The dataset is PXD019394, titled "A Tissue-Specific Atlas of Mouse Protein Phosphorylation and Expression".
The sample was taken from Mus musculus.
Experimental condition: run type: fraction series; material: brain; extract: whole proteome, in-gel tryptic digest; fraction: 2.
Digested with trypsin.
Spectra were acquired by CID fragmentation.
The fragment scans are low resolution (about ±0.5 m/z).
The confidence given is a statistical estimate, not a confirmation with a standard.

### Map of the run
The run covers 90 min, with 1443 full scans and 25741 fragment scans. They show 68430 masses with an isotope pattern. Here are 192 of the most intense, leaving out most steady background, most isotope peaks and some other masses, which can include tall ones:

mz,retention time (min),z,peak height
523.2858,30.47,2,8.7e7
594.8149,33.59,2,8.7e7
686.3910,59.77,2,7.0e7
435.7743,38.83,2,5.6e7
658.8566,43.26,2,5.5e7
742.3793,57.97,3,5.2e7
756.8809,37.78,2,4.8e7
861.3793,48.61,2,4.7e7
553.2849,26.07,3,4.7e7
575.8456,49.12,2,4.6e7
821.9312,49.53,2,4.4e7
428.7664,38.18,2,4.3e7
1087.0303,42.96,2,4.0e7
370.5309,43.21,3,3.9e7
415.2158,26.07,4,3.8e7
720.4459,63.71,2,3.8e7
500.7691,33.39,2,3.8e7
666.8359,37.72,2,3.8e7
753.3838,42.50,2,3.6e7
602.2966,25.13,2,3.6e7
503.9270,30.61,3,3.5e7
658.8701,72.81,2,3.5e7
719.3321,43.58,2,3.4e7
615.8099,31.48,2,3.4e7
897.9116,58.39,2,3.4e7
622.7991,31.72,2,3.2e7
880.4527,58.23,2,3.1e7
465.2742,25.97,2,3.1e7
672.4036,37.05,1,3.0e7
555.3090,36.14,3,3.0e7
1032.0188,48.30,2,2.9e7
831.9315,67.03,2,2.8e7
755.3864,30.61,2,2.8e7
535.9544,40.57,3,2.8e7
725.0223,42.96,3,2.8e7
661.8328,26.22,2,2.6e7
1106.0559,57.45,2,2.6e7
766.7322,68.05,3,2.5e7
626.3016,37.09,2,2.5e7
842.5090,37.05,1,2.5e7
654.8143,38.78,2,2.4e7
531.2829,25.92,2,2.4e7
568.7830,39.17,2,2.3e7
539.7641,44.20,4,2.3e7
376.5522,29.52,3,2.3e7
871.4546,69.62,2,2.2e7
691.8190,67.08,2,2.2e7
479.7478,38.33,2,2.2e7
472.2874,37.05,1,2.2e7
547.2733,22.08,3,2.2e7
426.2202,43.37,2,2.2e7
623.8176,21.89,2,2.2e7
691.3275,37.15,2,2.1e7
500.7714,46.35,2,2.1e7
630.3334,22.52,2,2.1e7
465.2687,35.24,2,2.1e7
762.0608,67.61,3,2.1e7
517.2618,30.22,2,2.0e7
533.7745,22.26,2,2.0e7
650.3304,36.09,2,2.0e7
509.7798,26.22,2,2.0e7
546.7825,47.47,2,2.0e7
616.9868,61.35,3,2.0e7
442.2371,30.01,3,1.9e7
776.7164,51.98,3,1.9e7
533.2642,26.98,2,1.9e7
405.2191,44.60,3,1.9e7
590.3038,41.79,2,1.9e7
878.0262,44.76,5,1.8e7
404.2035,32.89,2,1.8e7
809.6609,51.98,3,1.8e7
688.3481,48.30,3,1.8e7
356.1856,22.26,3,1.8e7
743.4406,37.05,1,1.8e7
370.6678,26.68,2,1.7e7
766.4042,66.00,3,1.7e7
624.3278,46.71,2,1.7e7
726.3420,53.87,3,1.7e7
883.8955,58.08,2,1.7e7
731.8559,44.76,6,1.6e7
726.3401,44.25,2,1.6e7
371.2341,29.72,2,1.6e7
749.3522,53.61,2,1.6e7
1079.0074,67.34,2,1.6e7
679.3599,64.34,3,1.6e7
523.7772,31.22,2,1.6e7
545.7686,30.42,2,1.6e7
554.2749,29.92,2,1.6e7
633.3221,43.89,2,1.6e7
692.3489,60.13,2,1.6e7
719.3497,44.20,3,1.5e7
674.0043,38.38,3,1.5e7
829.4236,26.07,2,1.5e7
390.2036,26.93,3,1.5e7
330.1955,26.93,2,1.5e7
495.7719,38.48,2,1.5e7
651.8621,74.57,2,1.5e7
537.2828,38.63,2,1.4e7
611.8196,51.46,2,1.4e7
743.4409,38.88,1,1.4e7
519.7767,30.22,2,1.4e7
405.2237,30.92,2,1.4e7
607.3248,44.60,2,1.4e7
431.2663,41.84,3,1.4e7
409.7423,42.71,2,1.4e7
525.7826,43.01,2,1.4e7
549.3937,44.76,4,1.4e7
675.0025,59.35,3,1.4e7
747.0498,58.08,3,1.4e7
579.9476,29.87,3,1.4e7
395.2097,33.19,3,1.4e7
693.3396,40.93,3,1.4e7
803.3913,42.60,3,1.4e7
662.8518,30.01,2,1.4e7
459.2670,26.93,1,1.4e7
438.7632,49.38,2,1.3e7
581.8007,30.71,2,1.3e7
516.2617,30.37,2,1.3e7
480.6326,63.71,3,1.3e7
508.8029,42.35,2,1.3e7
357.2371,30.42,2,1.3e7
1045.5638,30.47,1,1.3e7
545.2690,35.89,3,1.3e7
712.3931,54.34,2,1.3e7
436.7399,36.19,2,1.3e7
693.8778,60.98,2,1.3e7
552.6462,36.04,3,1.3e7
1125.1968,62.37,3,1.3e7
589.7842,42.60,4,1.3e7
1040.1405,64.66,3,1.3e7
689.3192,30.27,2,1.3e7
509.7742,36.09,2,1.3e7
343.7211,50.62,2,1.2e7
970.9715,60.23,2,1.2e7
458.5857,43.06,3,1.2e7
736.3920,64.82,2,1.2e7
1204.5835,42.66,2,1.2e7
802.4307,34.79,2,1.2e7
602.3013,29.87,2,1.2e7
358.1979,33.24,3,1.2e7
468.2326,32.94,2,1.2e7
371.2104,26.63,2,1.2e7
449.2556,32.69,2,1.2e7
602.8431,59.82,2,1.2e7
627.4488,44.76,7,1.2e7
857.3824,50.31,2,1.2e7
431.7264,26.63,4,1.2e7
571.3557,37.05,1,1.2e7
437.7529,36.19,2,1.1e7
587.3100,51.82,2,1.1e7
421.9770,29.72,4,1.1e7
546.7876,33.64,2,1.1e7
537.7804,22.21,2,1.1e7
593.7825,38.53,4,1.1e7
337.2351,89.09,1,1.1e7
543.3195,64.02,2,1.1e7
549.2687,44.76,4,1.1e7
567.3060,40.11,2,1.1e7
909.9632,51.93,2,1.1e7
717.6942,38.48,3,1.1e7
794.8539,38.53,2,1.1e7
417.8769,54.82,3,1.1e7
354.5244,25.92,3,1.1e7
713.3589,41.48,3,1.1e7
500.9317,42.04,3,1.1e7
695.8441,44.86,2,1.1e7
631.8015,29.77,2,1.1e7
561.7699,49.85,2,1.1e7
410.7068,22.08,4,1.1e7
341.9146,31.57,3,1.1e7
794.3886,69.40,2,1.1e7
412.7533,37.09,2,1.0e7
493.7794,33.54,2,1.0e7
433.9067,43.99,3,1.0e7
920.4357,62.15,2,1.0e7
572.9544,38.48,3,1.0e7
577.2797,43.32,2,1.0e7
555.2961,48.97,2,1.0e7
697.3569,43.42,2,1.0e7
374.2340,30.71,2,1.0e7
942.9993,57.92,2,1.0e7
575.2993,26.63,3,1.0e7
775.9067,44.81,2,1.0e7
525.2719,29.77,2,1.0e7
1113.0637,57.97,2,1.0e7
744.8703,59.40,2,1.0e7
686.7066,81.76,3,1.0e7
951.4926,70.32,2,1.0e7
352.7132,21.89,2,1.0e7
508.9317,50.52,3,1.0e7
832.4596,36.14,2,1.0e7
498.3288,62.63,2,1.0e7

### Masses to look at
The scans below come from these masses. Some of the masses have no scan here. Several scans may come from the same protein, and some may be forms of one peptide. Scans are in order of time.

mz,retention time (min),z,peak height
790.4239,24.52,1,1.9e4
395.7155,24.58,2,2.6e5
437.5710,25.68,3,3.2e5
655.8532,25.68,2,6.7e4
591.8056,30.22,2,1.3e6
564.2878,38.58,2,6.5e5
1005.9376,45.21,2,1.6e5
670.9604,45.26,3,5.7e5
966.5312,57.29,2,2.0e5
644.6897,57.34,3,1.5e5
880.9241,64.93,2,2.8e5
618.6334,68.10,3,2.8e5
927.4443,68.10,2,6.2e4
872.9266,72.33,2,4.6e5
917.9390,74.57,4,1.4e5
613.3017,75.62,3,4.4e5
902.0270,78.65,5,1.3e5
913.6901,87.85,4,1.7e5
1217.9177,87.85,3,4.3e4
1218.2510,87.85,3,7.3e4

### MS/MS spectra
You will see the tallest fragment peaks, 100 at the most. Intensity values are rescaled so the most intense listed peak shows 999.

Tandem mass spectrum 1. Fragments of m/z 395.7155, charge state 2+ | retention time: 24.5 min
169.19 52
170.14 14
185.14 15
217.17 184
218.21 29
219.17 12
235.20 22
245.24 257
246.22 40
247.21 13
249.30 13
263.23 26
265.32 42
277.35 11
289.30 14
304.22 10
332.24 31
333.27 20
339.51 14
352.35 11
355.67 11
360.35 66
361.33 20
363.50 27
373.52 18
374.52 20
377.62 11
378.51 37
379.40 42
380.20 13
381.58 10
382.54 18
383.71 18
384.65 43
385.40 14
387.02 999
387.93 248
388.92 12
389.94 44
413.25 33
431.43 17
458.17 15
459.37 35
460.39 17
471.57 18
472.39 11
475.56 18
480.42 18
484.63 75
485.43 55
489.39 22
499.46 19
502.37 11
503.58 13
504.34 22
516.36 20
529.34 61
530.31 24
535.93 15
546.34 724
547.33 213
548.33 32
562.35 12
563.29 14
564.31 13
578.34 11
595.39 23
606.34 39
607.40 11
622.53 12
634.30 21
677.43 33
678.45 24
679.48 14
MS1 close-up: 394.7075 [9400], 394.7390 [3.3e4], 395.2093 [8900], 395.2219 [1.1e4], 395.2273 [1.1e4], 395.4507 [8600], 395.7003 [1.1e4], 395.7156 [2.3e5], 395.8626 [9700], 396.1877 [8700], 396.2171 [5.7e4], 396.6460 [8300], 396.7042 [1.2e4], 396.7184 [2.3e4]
Explained peaks:
y(3)+	360.35
y(4)+	459.37
y(5)+	546.34
y(6)+	677.43
b(2)+	245.24
b(3)+	332.24
y(5)-NH3+	529.34
b(4)-H2O+	413.25
a(2)+	217.17
parent-H2O++	387.02
y(3)+ isotope	361.33
y(5)-NH3+ isotope	530.31
y(5)+ isotope	547.33
Interpretation: IMSVANR
Probability: 0.95
Other contenders: none found
Protein: Triple functional domain protein (Trio, Q0KL02)

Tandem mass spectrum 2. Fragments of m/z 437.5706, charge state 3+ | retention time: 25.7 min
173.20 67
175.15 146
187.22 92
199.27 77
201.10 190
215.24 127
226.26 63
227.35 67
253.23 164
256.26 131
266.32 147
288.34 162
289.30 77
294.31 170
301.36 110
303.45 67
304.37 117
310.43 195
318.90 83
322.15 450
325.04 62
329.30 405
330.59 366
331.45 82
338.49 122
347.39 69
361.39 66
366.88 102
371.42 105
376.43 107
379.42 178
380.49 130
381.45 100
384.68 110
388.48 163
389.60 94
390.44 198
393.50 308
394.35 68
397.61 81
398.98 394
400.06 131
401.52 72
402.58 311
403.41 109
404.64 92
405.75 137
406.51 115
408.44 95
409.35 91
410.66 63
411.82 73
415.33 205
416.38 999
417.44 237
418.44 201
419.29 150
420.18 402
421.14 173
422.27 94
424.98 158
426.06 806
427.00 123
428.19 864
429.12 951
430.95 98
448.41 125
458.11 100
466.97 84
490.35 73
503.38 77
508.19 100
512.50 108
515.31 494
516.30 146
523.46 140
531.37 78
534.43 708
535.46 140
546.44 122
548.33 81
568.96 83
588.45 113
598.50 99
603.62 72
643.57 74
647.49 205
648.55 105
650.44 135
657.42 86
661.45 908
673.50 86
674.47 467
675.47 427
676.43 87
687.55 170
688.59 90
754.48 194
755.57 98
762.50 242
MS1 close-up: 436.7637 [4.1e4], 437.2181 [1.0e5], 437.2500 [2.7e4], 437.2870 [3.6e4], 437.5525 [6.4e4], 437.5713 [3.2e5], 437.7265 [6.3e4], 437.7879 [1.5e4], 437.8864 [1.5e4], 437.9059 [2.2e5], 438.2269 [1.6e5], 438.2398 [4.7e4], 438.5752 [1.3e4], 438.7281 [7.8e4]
Explained peaks:
y(1)+	175.15
y(2)+	288.34
y(3)+	416.38
y(4)+	515.31
y(5)++	338.49
y(6)++	402.58
y(7)++	466.97
y(8)++	523.46
b(2)+	266.32
b(3)+	379.42
b(5)++	318.90
b(6)++	398.98
b(7)++	448.41
b(8)++	512.50
b(9)++	568.96
b(3)-H2O+	361.39
b(4)-H2O+	490.35
b(8)-H2O++	503.38
y(3)+ isotope	417.44
y(4)+ isotope	516.30
Interpretation: KHLEQC(+57.02)VQLR
Probability: 0.99
Other contenders: none found
Protein: Triple functional domain protein (Trio, Q0KL02)

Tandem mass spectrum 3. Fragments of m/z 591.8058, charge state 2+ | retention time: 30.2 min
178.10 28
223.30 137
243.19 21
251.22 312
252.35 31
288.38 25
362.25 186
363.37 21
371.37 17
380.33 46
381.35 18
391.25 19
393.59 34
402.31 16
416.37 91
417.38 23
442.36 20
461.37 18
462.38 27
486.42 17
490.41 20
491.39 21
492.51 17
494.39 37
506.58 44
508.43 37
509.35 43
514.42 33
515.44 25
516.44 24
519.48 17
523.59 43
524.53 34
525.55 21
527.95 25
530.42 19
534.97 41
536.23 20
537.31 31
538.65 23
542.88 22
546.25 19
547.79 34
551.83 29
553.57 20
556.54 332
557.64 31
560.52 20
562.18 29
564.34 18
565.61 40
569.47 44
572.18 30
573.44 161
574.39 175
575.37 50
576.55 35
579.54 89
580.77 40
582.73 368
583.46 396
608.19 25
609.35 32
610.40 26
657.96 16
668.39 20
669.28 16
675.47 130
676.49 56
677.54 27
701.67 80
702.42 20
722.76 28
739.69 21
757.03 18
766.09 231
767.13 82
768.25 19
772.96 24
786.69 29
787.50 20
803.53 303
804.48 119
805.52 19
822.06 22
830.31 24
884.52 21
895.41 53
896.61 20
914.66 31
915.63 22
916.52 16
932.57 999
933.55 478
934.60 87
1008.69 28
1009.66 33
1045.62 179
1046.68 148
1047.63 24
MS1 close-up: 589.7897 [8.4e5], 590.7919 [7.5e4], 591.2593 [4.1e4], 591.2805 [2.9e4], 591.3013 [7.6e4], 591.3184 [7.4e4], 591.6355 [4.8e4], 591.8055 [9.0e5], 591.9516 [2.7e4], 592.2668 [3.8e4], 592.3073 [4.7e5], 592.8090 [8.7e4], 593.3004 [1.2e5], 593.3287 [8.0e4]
Compared with scan 2, the neutral mass is about 128.09 Da lighter. Recurring here: that scan's y(2)+ and y(3)+. Moved by the same mass: scan 2's b(3)+ to 251.22 (b(2)+ here).
Explained peaks:
y(2)+	288.38
y(3)+	416.37
y(5)+	675.47
y(6)+	803.53
y(7)+	932.57
y(8)+	1045.62
b(2)+	251.22
b(3)+	380.33
b(4)+	508.43
b(5)+	668.39
b(7)+	895.41
b(8)+	1008.69
b(3)-H2O+	362.25
b(4)-NH3+	491.39
a(2)+	223.30
parent-H2O++	582.73
b(3)-H2O+ isotope	363.37
y(3)+ isotope	417.38
y(5)+ isotope	676.49
y(6)+ isotope	804.48
b(7)+ isotope	896.61
y(7)+ isotope	933.55
y(8)+ isotope	1046.68
Interpretation: HLEQC(+57.02)VQLR
Probability: 0.99
Other contenders: none found
Protein: Triple functional domain protein (Trio, Q0KL02)

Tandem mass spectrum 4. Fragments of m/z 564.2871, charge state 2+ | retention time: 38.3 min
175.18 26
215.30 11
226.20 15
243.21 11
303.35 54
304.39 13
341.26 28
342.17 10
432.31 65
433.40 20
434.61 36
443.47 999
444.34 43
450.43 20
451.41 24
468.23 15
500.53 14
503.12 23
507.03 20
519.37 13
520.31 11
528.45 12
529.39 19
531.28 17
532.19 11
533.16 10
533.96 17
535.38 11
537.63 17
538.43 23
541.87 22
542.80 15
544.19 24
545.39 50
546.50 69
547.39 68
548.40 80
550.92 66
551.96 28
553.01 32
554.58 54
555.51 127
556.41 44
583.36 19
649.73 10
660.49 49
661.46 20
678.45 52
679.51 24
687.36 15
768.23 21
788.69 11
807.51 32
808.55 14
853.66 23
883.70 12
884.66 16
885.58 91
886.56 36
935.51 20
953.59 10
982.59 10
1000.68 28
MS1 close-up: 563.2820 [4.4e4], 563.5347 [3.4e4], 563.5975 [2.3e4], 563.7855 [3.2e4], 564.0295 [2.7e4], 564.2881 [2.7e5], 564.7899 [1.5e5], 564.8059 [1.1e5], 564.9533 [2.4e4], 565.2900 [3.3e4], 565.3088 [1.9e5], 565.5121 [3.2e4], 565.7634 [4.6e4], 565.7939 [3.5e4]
Explained peaks:
y(1)+	175.18
y(3)+	303.35
y(4)+	432.31
y(5)+	545.39
y(6)+	660.49
y(8)+	885.58
y(8)++	443.47
b(4)-H2O+	450.43
b(4)-NH3+	451.41
b(6)-H2O+	678.45
b(7)-H2O+	807.51
b(9)-H2O+	935.51
parent-H2O++	555.51
y(4)+ isotope	433.40
y(6)+ isotope	661.46
y(8)+ isotope	886.56
Interpretation: ELPQDLEGAR
Probability: 0.99
Other contenders: none found
Protein: Triple functional domain protein (Trio, Q0KL02)

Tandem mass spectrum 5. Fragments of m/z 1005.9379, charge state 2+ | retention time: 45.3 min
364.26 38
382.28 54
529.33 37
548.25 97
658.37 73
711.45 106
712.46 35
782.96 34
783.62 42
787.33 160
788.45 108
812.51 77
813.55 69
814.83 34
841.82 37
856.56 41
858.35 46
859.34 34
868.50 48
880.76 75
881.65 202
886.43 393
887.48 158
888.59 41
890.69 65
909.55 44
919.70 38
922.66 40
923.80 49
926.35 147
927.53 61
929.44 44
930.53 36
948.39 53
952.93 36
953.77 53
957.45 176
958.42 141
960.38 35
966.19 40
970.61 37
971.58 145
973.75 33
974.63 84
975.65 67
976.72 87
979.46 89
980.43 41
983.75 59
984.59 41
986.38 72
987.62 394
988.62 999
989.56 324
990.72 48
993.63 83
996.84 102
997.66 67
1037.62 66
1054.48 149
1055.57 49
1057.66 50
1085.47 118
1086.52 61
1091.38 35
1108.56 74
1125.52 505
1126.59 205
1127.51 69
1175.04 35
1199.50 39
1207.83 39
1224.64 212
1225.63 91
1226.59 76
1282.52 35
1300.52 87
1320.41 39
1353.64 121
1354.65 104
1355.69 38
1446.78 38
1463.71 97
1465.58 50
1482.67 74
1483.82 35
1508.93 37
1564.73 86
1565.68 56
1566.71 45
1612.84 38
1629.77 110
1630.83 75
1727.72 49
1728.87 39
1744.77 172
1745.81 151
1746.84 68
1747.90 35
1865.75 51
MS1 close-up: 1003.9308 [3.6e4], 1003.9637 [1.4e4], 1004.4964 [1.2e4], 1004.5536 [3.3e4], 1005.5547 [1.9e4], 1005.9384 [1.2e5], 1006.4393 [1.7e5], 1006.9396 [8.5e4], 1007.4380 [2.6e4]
Explained peaks:
y(5)+	548.25
y(6)+	711.45
y(7)+	812.51
y(8)+	926.35
y(9)+	1054.48
y(10)+	1125.52
y(11)+	1224.64
y(12)+	1353.64
y(13)+	1482.67
y(14)+	1629.77
y(15)+	1744.77
b(3)+	382.28
b(4)+	529.33
b(5)+	658.37
b(6)+	787.33
b(7)+	886.43
b(8)+	957.45
b(9)+	1085.47
b(10)+	1199.50
b(11)+	1300.52
b(12)+	1463.71
b(13)+	1564.73
y(10)-NH3+	1108.56
y(13)-NH3+	1465.58
y(15)-NH3+	1727.72
b(3)-H2O+	364.26
b(7)-H2O+	868.50
b(11)-H2O+	1282.52
a(7)+	858.35
a(8)+	929.44
parent-H2O++	996.84
y(6)+ isotope	712.46
b(7)+ isotope	887.48
y(8)+ isotope	927.53
y(9)+ isotope	1055.57
b(9)+ isotope	1086.52
y(10)+ isotope	1126.59
y(11)+ isotope	1225.63
y(12)+ isotope	1354.65
y(13)+ isotope	1483.82
b(13)+ isotope	1565.68
y(14)+ isotope	1630.83
y(15)-NH3+ isotope	1728.87
y(15)+ isotope	1745.81
Interpretation: HEDFEEVAQNTYTNADK
Probability: 0.99
Other contenders: none found
Protein: Triple functional domain protein (Trio, Q0KL02)

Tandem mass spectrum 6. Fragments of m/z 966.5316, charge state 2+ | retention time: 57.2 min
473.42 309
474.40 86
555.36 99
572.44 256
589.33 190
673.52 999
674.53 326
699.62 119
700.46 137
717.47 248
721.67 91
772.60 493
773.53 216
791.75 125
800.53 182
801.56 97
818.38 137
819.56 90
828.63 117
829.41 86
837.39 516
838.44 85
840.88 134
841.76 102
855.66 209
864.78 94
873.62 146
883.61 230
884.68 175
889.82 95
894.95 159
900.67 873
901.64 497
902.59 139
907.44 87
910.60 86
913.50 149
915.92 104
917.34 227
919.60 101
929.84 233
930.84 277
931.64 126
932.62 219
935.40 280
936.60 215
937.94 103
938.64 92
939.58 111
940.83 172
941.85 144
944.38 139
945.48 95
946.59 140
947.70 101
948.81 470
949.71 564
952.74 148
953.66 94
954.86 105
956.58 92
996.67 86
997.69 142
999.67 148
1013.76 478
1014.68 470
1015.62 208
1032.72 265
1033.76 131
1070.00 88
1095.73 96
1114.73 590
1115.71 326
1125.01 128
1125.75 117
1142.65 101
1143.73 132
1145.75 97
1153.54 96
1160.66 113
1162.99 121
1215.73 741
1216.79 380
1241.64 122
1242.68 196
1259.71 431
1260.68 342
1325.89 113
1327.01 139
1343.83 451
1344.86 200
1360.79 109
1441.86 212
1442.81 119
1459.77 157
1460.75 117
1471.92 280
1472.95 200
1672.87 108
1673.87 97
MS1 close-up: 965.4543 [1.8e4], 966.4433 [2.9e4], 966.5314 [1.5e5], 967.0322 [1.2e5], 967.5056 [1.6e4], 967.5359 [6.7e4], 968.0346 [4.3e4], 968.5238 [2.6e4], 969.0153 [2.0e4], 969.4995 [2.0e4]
Explained peaks:
y(4)+	473.42
y(5)+	572.44
y(6)+	673.52
y(7)+	772.60
y(8)+	900.67
y(9)+	1013.76
y(10)+	1114.73
y(11)+	1215.73
y(12)+	1343.83
y(13)+	1471.92
y(15)++	864.78
b(5)+	589.33
b(6)+	717.47
b(7)+	818.38
b(8)+	919.60
b(9)+	1032.72
b(10)+	1160.66
b(11)+	1259.71
b(12)+	1360.79
b(13)+	1459.77
b(15)+	1672.87
y(8)-NH3+	883.61
y(9)-NH3+	996.67
y(12)-H2O+	1325.89
b(6)-NH3+	700.46
b(10)-H2O+	1142.65
b(11)-H2O+	1241.64
b(11)-NH3+	1242.68
b(13)-H2O+	1441.86
b(7)-H2O+ or y(14)++	800.53
y(4)+ isotope	474.40
y(6)+ isotope	674.53
y(7)+ isotope	773.53
b(7)+ isotope	819.56
y(8)+ isotope	901.64
b(9)+ isotope	1033.76
y(10)+ isotope	1115.71
y(11)+ isotope	1216.79
b(11)+ isotope	1260.68
y(12)+ isotope	1344.86
b(13)+ isotope	1460.75
y(13)+ isotope	1472.95
b(15)+ isotope	1673.87
Interpretation: FGQQQQTTLQVTVNVIK
Probability: 0.99
Other contenders: none found
Protein: Triple functional domain protein (Trio, Q0KL02)

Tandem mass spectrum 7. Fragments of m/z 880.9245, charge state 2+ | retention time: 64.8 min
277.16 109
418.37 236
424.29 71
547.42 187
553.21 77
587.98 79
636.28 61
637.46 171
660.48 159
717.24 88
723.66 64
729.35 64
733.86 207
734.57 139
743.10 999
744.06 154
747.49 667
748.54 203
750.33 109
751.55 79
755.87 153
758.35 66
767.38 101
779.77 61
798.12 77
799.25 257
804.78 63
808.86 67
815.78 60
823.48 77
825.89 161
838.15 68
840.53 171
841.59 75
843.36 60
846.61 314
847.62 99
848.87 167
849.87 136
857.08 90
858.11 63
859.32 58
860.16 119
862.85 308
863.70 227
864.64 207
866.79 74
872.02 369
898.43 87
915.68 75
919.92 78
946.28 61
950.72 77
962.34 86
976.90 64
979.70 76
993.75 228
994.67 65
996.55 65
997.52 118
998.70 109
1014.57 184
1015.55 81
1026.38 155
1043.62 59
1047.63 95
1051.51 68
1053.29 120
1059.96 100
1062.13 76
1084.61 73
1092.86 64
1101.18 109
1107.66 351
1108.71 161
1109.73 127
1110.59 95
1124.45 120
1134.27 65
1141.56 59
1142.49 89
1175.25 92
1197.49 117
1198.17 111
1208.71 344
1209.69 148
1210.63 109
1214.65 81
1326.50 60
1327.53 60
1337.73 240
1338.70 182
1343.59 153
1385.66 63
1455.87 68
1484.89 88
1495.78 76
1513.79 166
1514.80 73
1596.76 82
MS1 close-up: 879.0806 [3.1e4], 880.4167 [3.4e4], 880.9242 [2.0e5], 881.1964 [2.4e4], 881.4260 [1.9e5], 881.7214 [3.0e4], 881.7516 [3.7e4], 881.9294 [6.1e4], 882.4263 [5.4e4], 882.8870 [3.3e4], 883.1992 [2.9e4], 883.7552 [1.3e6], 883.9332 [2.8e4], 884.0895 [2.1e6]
Explained peaks:
y(4)+	418.37
y(5)+	547.42
y(6)+	660.48
y(7)+	747.49
y(8)+	846.61
y(9)+	993.75
y(10)+	1107.66
y(11)+	1208.71
y(12)+	1337.73
y(13)+	1484.89
y(13)++	743.10
b(2)+	277.16
b(3)+	424.29
b(4)+	553.21
b(8)+	1014.57
b(10)+	1214.65
b(11)+	1343.59
b(13)+	1513.79
b(5)-H2O+	636.28
b(6)-H2O+	750.33
b(7)-NH3+	898.43
b(8)-H2O+	996.55
b(8)-NH3+	997.52
b(9)-NH3+	1084.61
b(13)-H2O+	1495.78
b(14)-H2O+ or y(14)-NH3+	1596.76
parent-H2O++	872.02
y(7)+ isotope	748.54
y(8)+ isotope	847.62
y(9)+ isotope	994.67
b(8)+ isotope	1015.55
y(10)+ isotope	1108.71
y(11)+ isotope	1209.69
y(12)+ isotope	1338.70
b(13)+ isotope	1514.80
Interpretation: FEFETNM(+15.99)VSLEGLTK
Probability: 0.99
Other contenders: none found
Protein: Triple functional domain protein (Trio, Q0KL02)

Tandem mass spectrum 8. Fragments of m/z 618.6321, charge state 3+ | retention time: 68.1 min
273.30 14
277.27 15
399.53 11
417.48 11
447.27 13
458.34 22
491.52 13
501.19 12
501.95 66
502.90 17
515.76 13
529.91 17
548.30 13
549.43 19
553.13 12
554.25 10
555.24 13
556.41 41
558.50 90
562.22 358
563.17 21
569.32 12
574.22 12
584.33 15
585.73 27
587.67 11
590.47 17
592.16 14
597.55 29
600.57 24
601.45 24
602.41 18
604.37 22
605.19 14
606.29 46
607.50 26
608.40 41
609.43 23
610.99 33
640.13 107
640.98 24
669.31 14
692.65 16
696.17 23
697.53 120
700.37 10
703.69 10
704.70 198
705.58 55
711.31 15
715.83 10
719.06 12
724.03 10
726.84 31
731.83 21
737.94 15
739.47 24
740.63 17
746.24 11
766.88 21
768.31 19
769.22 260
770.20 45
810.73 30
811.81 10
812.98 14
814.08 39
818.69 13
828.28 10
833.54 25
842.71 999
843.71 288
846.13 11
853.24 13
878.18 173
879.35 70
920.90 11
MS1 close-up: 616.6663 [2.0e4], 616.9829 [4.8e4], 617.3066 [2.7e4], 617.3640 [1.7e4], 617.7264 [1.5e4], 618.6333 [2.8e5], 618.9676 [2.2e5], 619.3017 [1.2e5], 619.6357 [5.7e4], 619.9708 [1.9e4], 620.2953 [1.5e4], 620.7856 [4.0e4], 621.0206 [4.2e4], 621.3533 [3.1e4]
Explained peaks:
y(8)++	458.34
y(9)++	501.95
y(10)++	558.50
y(11)++	640.13
y(12)++	704.70
y(13)++	769.22
y(14)++	842.71
y(14)+++	562.22
y(15)++	878.18
b(6)+	739.47
Interpretation: VAFEEYISNAAHM(+15.99)LSR
Probability: 0.98
Other contenders: none found
Protein: Triple functional domain protein (Trio, Q0KL02)

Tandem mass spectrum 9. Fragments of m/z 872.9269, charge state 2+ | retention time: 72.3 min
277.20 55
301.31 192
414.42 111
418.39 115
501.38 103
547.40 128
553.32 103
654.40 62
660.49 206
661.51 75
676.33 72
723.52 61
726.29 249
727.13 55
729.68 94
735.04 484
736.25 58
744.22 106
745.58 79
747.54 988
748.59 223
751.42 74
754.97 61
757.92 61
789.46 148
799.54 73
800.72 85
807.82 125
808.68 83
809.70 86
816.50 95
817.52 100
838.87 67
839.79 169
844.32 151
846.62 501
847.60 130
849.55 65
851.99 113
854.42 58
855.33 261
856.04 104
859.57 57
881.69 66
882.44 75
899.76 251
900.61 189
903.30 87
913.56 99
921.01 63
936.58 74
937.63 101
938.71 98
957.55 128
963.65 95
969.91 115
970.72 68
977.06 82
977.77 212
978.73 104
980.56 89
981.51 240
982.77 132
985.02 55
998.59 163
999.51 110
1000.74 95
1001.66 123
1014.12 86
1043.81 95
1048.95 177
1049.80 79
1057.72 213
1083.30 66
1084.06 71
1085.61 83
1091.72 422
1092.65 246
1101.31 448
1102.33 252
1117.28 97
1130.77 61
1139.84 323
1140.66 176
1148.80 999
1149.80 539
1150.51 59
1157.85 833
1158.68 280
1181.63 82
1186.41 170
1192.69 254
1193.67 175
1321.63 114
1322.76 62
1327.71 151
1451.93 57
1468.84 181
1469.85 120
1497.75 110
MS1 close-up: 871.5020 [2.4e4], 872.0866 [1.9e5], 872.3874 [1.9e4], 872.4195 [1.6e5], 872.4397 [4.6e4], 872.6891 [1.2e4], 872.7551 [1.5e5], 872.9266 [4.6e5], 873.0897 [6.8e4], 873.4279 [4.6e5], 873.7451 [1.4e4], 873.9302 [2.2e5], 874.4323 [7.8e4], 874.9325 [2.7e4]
Relative to scan 7, the neutral mass is about 16.00 Da lighter. Shared peaks include scan 7's b(2)+, b(4)+, y(4)+, y(5)+, y(6)+, y(7)+ and y(8)+. Moved by the same mass: that scan's b(8)+ to 998.59, b(11)+ to 1327.71, b(13)+ to 1497.75, y(9)+ to 977.77, y(10)+ to 1091.72.
Explained peaks:
y(4)+	418.39
y(5)+	547.40
y(6)+	660.49
y(7)+	747.54
y(8)+	846.62
y(9)+	977.77
y(10)+	1091.72
y(11)+	1192.69
y(12)+	1321.63
y(13)+	1468.84
y(13)++	735.04
y(14)++	799.54
b(2)+	277.20
b(4)+	553.32
b(5)+	654.40
b(8)+	998.59
b(9)+	1085.61
b(11)+	1327.71
b(13)+	1497.75
y(13)-NH3+	1451.93
b(6)-NH3+	751.42
b(7)-NH3+	882.44
b(8)-H2O+	980.56
b(8)-NH3+	981.51
b(10)-NH3+	1181.63
y(7)+ isotope	748.59
y(8)+ isotope	847.60
y(9)+ isotope	978.73
b(8)+ isotope	999.51
y(10)+ isotope	1092.65
y(11)+ isotope	1193.67
y(12)+ isotope	1322.76
y(13)+ isotope	1469.85
Interpretation: FEFETNMVSLEGLTK
Probability: 0.99
Other contenders: none found
Protein: Triple functional domain protein (Trio, Q0KL02)

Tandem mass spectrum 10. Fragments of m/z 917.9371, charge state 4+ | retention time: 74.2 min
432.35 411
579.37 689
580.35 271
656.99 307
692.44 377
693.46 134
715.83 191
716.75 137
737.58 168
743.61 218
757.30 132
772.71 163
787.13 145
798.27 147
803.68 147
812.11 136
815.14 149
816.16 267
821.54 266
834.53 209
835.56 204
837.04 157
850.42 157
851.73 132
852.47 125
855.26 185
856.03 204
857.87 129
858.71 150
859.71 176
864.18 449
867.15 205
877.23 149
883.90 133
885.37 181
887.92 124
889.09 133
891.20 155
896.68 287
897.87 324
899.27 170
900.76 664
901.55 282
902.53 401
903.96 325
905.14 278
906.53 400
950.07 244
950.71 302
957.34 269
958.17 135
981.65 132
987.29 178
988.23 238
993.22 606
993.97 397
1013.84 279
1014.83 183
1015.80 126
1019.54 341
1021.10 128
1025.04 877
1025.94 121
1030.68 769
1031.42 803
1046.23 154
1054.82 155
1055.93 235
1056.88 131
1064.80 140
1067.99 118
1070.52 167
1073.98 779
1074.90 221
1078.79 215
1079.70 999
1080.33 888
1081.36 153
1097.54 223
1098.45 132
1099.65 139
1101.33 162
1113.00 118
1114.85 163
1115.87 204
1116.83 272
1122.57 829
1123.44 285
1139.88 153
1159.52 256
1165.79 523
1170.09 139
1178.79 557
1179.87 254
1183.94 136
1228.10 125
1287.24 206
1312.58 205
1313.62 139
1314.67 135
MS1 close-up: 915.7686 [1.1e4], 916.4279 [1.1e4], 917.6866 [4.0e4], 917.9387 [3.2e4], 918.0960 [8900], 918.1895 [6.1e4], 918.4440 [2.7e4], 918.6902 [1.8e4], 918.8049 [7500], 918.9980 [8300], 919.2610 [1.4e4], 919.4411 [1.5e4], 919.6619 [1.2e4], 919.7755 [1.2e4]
Explained peaks:
y(3)+	432.35
y(4)+	579.37
y(5)+	692.44
y(6)+	821.54
y(7)+	950.71
y(8)+	1097.54
y(10)+	1312.58
y(10)++	656.99
b(7)+	737.58
b(8)+	852.47
b(15)++	837.04
b(19)++	1079.70
b(26)+++	993.22
b(30)+++	1165.79
y(4)+ isotope	580.35
y(5)+ isotope	693.46
y(8)+ isotope	1098.45
y(10)+ isotope	1313.62
Interpretation: TPHNSSIN(+0.98)HIETVLQQLDEAQSQM(+15.99)EELFQER
Probability: 0.30
Other contenders: TPHN(+0.98)SSINHIETVLQQLDEAQSQM(+15.99)EELFQER (confidence 0.20); TPHNSSINHIETVLQQLDEAQSQM(+15.99)EELFQER isolated at M+1 (confidence 0.20); TPHNSSINHIETVLQ(+0.98)QLDEAQSQM(+15.99)EELFQER (confidence 0.15)
Protein: Triple functional domain protein (Trio, Q0KL02)

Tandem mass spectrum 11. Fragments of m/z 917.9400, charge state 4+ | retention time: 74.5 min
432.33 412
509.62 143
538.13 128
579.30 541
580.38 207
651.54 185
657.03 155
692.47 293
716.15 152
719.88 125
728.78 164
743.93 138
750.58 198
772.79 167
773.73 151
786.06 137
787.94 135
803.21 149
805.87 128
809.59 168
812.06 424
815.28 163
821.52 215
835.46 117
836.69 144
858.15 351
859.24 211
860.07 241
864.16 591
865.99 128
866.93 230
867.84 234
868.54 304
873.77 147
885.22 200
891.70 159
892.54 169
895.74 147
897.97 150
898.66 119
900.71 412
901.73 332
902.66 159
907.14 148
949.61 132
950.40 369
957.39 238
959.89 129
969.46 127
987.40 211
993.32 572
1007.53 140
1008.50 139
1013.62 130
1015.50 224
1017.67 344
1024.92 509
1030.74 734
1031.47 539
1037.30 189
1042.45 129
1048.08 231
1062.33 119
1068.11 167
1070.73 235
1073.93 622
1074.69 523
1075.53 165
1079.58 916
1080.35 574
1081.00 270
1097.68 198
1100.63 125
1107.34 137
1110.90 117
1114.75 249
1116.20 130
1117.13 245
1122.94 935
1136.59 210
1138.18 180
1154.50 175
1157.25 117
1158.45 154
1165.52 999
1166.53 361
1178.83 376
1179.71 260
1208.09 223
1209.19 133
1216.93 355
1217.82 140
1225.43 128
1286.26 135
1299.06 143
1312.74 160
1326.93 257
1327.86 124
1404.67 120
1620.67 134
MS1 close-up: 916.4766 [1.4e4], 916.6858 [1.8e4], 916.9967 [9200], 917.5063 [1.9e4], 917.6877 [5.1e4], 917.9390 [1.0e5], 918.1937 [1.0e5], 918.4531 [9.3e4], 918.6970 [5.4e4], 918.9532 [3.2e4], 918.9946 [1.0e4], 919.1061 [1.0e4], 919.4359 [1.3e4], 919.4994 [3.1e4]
Explained peaks:
y(3)+	432.33
y(4)+	579.30
y(5)+	692.47
y(6)+	821.52
y(7)+	950.40
y(8)+	1097.68
y(9)+	1225.43
y(10)+	1312.74
y(10)++	657.03
y(27)+++	1073.93
b(5)+	538.13
b(19)++	1079.58
b(23)+++	858.15
b(26)+++	993.32
b(29)+++	1122.94
b(8)-NH3+	835.46
b(19)-H2O++	1070.73
y(4)+ isotope	580.38
Interpretation: TPHN(+0.98)SSINHIETVLQQLDEAQSQM(+15.99)EELFQER
Probability: 0.50
Other contenders: TPHNSSIN(+0.98)HIETVLQQLDEAQSQM(+15.99)EELFQER (confidence 0.25); TPHNSSINHIETVLQQLDEAQSQM(+15.99)EELFQER isolated at M+1 (confidence 0.15)
Deamidation and a 13C precursor both add about 1 Da.
Protein: Triple functional domain protein (Trio, Q0KL02)

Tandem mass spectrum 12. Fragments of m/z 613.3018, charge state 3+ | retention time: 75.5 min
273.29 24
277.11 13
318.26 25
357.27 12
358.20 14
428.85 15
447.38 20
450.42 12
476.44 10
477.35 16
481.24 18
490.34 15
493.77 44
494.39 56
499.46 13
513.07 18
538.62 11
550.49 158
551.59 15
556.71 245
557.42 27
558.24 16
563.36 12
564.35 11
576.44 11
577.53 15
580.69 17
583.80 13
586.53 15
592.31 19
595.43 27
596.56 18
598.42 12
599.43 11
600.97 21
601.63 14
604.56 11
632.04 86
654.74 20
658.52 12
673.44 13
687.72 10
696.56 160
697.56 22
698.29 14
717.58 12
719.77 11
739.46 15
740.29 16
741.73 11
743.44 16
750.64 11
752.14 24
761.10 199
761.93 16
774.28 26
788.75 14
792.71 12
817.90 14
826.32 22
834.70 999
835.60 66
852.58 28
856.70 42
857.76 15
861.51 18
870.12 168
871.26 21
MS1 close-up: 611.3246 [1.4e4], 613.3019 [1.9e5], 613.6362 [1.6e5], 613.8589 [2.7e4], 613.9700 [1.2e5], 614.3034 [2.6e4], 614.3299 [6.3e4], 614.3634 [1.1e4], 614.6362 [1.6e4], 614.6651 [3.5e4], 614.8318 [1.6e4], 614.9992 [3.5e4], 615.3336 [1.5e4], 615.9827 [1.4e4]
Relative to scan 8, this peptide measures about 15.99 Da lighter. Shifted by that mass, divided by the ion's charge: that scan's y(9)++ to 493.77, y(10)++ to 550.49, y(11)++ to 632.04, y(13)++ to 761.10, y(14)++ to 834.70.
Explained peaks:
y(9)++	493.77
y(10)++	550.49
y(11)++	632.04
y(13)++	761.10
y(14)++	834.70
y(14)+++	556.71
y(15)++	870.12
b(3)+	318.26
b(4)+	447.38
b(7)+	852.58
y(13)-H2O++	752.14
y(12)++ or y(6)-H2O+	696.56
Interpretation: VAFEEYISNAAHMLSR
Probability: 0.99
Other contenders: none found
Protein: Triple functional domain protein (Trio, Q0KL02)

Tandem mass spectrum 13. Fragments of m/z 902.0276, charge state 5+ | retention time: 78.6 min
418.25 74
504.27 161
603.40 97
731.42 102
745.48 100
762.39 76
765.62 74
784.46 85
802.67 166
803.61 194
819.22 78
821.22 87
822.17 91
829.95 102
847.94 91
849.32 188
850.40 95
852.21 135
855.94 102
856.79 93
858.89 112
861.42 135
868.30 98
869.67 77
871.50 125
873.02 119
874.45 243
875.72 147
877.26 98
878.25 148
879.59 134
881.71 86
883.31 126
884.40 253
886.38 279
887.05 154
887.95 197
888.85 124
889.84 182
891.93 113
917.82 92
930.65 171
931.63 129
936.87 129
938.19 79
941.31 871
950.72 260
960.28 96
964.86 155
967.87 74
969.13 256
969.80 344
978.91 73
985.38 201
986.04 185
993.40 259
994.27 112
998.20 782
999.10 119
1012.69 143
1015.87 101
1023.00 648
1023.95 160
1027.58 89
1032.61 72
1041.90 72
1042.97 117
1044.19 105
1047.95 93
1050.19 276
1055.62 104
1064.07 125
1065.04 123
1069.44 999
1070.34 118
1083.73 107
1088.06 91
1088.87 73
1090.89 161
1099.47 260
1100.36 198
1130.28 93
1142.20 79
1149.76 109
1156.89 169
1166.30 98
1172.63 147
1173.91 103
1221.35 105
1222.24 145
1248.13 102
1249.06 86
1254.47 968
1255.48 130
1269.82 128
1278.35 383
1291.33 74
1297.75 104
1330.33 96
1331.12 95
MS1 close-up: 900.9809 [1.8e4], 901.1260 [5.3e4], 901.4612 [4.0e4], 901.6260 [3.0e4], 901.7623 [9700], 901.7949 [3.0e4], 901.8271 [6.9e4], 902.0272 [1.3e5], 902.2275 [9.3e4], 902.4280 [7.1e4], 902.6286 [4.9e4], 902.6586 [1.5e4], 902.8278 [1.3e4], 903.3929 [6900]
Explained peaks:
y(7)+	762.39
y(8)+	849.32
y(12)+	1297.75
b(4)+	418.25
b(34)+++	1291.33
y(28)+++ or y(19)++	1069.44
y(8)+ isotope	850.40
Interpretation: AC(+57.02)GEVDLPSELQDLEDAIHHHQGIYEHITLAYSEVSQDGK isolated at M+2
Probability: 0.85
Other contenders: none found
Protein: Triple functional domain protein (Trio, Q0KL02)

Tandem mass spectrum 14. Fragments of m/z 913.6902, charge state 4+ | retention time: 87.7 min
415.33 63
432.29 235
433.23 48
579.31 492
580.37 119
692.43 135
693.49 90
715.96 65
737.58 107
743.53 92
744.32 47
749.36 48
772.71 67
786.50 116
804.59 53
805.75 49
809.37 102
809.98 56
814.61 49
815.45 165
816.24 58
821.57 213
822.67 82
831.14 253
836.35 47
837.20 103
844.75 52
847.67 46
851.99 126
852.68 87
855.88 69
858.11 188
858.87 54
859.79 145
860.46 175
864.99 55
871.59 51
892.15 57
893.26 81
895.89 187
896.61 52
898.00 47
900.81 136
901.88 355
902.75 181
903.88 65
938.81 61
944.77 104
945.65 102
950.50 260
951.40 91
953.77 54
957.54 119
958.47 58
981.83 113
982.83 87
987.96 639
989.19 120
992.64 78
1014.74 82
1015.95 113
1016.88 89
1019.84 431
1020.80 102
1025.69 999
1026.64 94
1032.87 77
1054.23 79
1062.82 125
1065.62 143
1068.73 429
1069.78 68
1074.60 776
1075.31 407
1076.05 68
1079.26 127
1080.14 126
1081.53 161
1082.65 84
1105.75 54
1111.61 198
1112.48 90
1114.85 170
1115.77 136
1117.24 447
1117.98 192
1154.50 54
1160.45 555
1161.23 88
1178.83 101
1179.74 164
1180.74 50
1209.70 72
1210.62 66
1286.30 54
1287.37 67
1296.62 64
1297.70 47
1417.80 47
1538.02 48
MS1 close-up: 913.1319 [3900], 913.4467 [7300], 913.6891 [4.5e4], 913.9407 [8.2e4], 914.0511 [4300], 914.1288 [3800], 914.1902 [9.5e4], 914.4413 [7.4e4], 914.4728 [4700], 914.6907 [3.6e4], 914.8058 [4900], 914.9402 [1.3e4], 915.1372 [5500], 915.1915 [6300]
Explained peaks:
y(3)+	432.29
y(4)+	579.31
y(5)+	692.43
y(6)+	821.57
y(7)+	950.50
y(8)+	1081.53
y(9)+	1209.70
y(10)+	1296.62
y(18)++	1111.61
b(13)++	715.96
b(18)++	1014.74
b(19)++	1079.26
b(20)++	1114.85
b(21)++	1178.83
b(23)++	1286.30
b(23)+++	858.11
b(24)+++	901.88
b(25)+++	944.77
b(26)+++	987.96
b(28)+++	1074.60
b(29)+++	1117.24
y(4)+ isotope	580.37
y(6)+ isotope	822.67
y(7)+ isotope	951.40
y(8)+ isotope	1082.65
y(9)+ isotope	1210.62
y(10)+ isotope	1297.70
Interpretation: TPHNSSINHIETVLQQLDEAQSQMEELFQER
Probability: 0.99
Other contenders: none found
Protein: Triple functional domain protein (Trio, Q0KL02)

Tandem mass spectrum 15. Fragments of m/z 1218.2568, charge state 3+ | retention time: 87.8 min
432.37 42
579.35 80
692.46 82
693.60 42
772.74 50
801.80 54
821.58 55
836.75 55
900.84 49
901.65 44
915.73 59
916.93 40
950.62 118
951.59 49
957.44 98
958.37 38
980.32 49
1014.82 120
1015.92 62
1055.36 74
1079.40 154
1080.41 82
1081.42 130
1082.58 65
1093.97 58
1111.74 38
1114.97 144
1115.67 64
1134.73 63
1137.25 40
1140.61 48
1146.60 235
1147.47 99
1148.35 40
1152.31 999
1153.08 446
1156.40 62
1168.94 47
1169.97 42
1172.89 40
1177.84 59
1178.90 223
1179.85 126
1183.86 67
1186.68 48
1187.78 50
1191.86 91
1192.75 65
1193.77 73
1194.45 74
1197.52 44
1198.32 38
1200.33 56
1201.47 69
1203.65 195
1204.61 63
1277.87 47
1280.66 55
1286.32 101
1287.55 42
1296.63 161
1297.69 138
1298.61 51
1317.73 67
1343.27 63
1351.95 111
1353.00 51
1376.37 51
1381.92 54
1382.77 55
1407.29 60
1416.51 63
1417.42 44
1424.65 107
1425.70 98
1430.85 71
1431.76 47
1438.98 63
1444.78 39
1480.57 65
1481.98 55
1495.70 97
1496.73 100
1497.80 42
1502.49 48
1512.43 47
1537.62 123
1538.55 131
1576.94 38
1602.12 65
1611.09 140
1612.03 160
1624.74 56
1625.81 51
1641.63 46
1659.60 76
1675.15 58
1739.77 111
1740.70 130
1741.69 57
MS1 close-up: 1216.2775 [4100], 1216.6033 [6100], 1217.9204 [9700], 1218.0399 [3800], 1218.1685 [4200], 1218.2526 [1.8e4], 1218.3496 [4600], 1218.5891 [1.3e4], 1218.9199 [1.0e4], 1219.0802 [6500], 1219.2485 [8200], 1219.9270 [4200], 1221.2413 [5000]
Explained peaks:
y(4)+	579.35
y(5)+	692.46
y(6)+	821.58
y(7)+	950.62
y(8)+	1081.42
y(10)+	1296.63
y(11)+	1424.65
y(12)+	1495.70
y(13)+	1624.74
y(14)+	1739.77
b(17)++	957.44
b(18)++	1014.82
b(19)++	1079.40
b(20)++	1114.97
b(24)++	1351.95
b(27)++	1537.62
b(28)++	1611.09
y(29)+++ or y(19)-H2O++	1152.31
y(5)+ isotope	693.60
y(7)+ isotope	951.59
y(8)+ isotope	1082.58
y(10)+ isotope	1297.69
y(11)+ isotope	1425.70
y(12)+ isotope	1496.73
y(13)+ isotope	1625.81
y(14)+ isotope	1740.70
Interpretation: TPHNSSIN(+0.98)HIETVLQQLDEAQSQMEELFQER
Probability: 0.45
Other contenders: TPHN(+0.98)SSINHIETVLQQLDEAQSQMEELFQER (confidence 0.30); TPHNSSINHIETVLQ(+0.98)QLDEAQSQMEELFQER (confidence 0.05); TPHNSSINHIETVLQQ(+0.98)LDEAQSQMEELFQER (confidence 0.05)
Protein: Triple functional domain protein (Trio, Q0KL02)

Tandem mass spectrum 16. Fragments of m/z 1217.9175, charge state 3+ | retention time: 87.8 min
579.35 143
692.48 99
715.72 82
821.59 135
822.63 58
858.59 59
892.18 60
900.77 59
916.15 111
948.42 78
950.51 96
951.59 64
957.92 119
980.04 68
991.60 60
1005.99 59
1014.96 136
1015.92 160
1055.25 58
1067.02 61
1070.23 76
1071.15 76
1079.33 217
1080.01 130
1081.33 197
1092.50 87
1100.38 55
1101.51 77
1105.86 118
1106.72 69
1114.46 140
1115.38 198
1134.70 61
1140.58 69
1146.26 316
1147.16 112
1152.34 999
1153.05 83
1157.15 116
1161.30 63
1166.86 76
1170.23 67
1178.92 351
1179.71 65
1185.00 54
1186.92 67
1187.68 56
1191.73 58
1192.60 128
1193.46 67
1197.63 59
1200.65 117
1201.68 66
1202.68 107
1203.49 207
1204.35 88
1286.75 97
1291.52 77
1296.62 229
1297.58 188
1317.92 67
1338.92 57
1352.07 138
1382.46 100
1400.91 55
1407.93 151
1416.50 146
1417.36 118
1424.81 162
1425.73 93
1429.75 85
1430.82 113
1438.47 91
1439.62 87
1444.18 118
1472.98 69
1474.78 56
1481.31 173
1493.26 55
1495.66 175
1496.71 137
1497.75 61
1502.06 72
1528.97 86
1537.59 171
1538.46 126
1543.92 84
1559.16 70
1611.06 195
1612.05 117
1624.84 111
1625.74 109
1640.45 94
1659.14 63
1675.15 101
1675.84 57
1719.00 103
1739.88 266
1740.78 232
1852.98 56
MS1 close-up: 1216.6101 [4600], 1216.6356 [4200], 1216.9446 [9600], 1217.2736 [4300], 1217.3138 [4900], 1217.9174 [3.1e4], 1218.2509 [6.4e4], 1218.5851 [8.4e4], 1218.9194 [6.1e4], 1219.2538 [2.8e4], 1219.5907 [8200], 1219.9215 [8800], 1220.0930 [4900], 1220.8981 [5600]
The same neutral mass as scan 14, in a different charge state and at about the same time. Recurring here: scan 14's b(20)++, b(21)++, y(4)+, y(5)+, y(6)+, y(7)+, y(8)+ and y(10)+.
Explained peaks:
y(4)+	579.35
y(5)+	692.48
y(6)+	821.59
y(7)+	950.51
y(8)+	1081.33
y(10)+	1296.62
y(11)+	1424.81
y(12)+	1495.66
y(13)+	1624.84
y(14)+	1739.88
y(15)+	1852.98
y(17)++	1055.25
y(19)++	1161.30
y(28)++	1659.14
b(10)+	1101.51
b(13)+	1430.82
b(14)+	1543.92
b(16)++	900.77
b(18)++	1014.96
b(19)++	1079.33
b(20)++	1114.46
b(21)++	1178.92
b(24)++	1352.07
b(25)++	1416.50
b(27)++	1537.59
b(28)++	1611.06
b(29)++	1675.15
y(9)-H2O+	1191.73
y(9)-NH3+	1192.60
y(29)-H2O+++	1146.26
y(29)+++ or y(19)-H2O++	1152.34
a(11)+ or y(20)-H2O++	1202.68
y(6)+ isotope	822.63
y(7)+ isotope	951.59
y(9)-NH3+ isotope	1193.46
y(10)+ isotope	1297.58
y(11)+ isotope	1425.73
y(12)+ isotope	1496.71
y(13)+ isotope	1625.74
y(14)+ isotope	1740.78
Interpretation: TPHNSSINHIETVLQQLDEAQSQMEELFQER
Probability: 0.99
Other contenders: none found
Protein: Triple functional domain protein (Trio, Q0KL02)

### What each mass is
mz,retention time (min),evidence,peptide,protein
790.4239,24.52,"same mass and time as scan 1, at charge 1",IMSVANR,Trio
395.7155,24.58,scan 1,IMSVANR,Trio
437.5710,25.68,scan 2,KHLEQC(+57.02)VQLR,Trio
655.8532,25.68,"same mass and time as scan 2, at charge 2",KHLEQC(+57.02)VQLR,Trio
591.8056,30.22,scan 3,HLEQC(+57.02)VQLR,Trio
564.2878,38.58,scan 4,ELPQDLEGAR,Trio
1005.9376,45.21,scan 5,HEDFEEVAQNTYTNADK,Trio
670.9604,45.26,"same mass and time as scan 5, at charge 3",HEDFEEVAQNTYTNADK,Trio
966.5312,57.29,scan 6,FGQQQQTTLQVTVNVIK,Trio
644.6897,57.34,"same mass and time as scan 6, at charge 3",FGQQQQTTLQVTVNVIK,Trio
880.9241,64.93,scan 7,FEFETNM(+15.99)VSLEGLTK,Trio
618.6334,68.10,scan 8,VAFEEYISNAAHM(+15.99)LSR,Trio
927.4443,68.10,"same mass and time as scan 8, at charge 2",VAFEEYISNAAHM(+15.99)LSR,Trio
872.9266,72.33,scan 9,FEFETNMVSLEGLTK,Trio
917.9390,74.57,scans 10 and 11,TPHN(+0.98)SSINHIETVLQQLDEAQSQM(+15.99)EELFQER (uncertain),Trio
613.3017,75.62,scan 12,VAFEEYISNAAHMLSR,Trio
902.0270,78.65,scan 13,AC(+57.02)GEVDLPSELQDLEDAIHHHQGIYEHITLAYSEVSQDGK isolated at M+2,Trio
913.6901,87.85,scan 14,TPHNSSINHIETVLQQLDEAQSQMEELFQER,Trio
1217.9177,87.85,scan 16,TPHNSSINHIETVLQQLDEAQSQMEELFQER,Trio
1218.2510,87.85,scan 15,TPHNSSIN(+0.98)HIETVLQQLDEAQSQMEELFQER (uncertain),Trio

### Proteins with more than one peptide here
- Scans 1, 2, 3, 4, 5, 6, 7, 8, 9, 10, 11, 12, 13, 14, 15 and 16: 10 peptides of Triple functional domain protein (Trio, Q0KL02). These scans cover residues 177-191, 218-233, 245-254, 401-407, 467-506, 610-626, 713-729, 748-778 and 901-910 of its 3102 residues.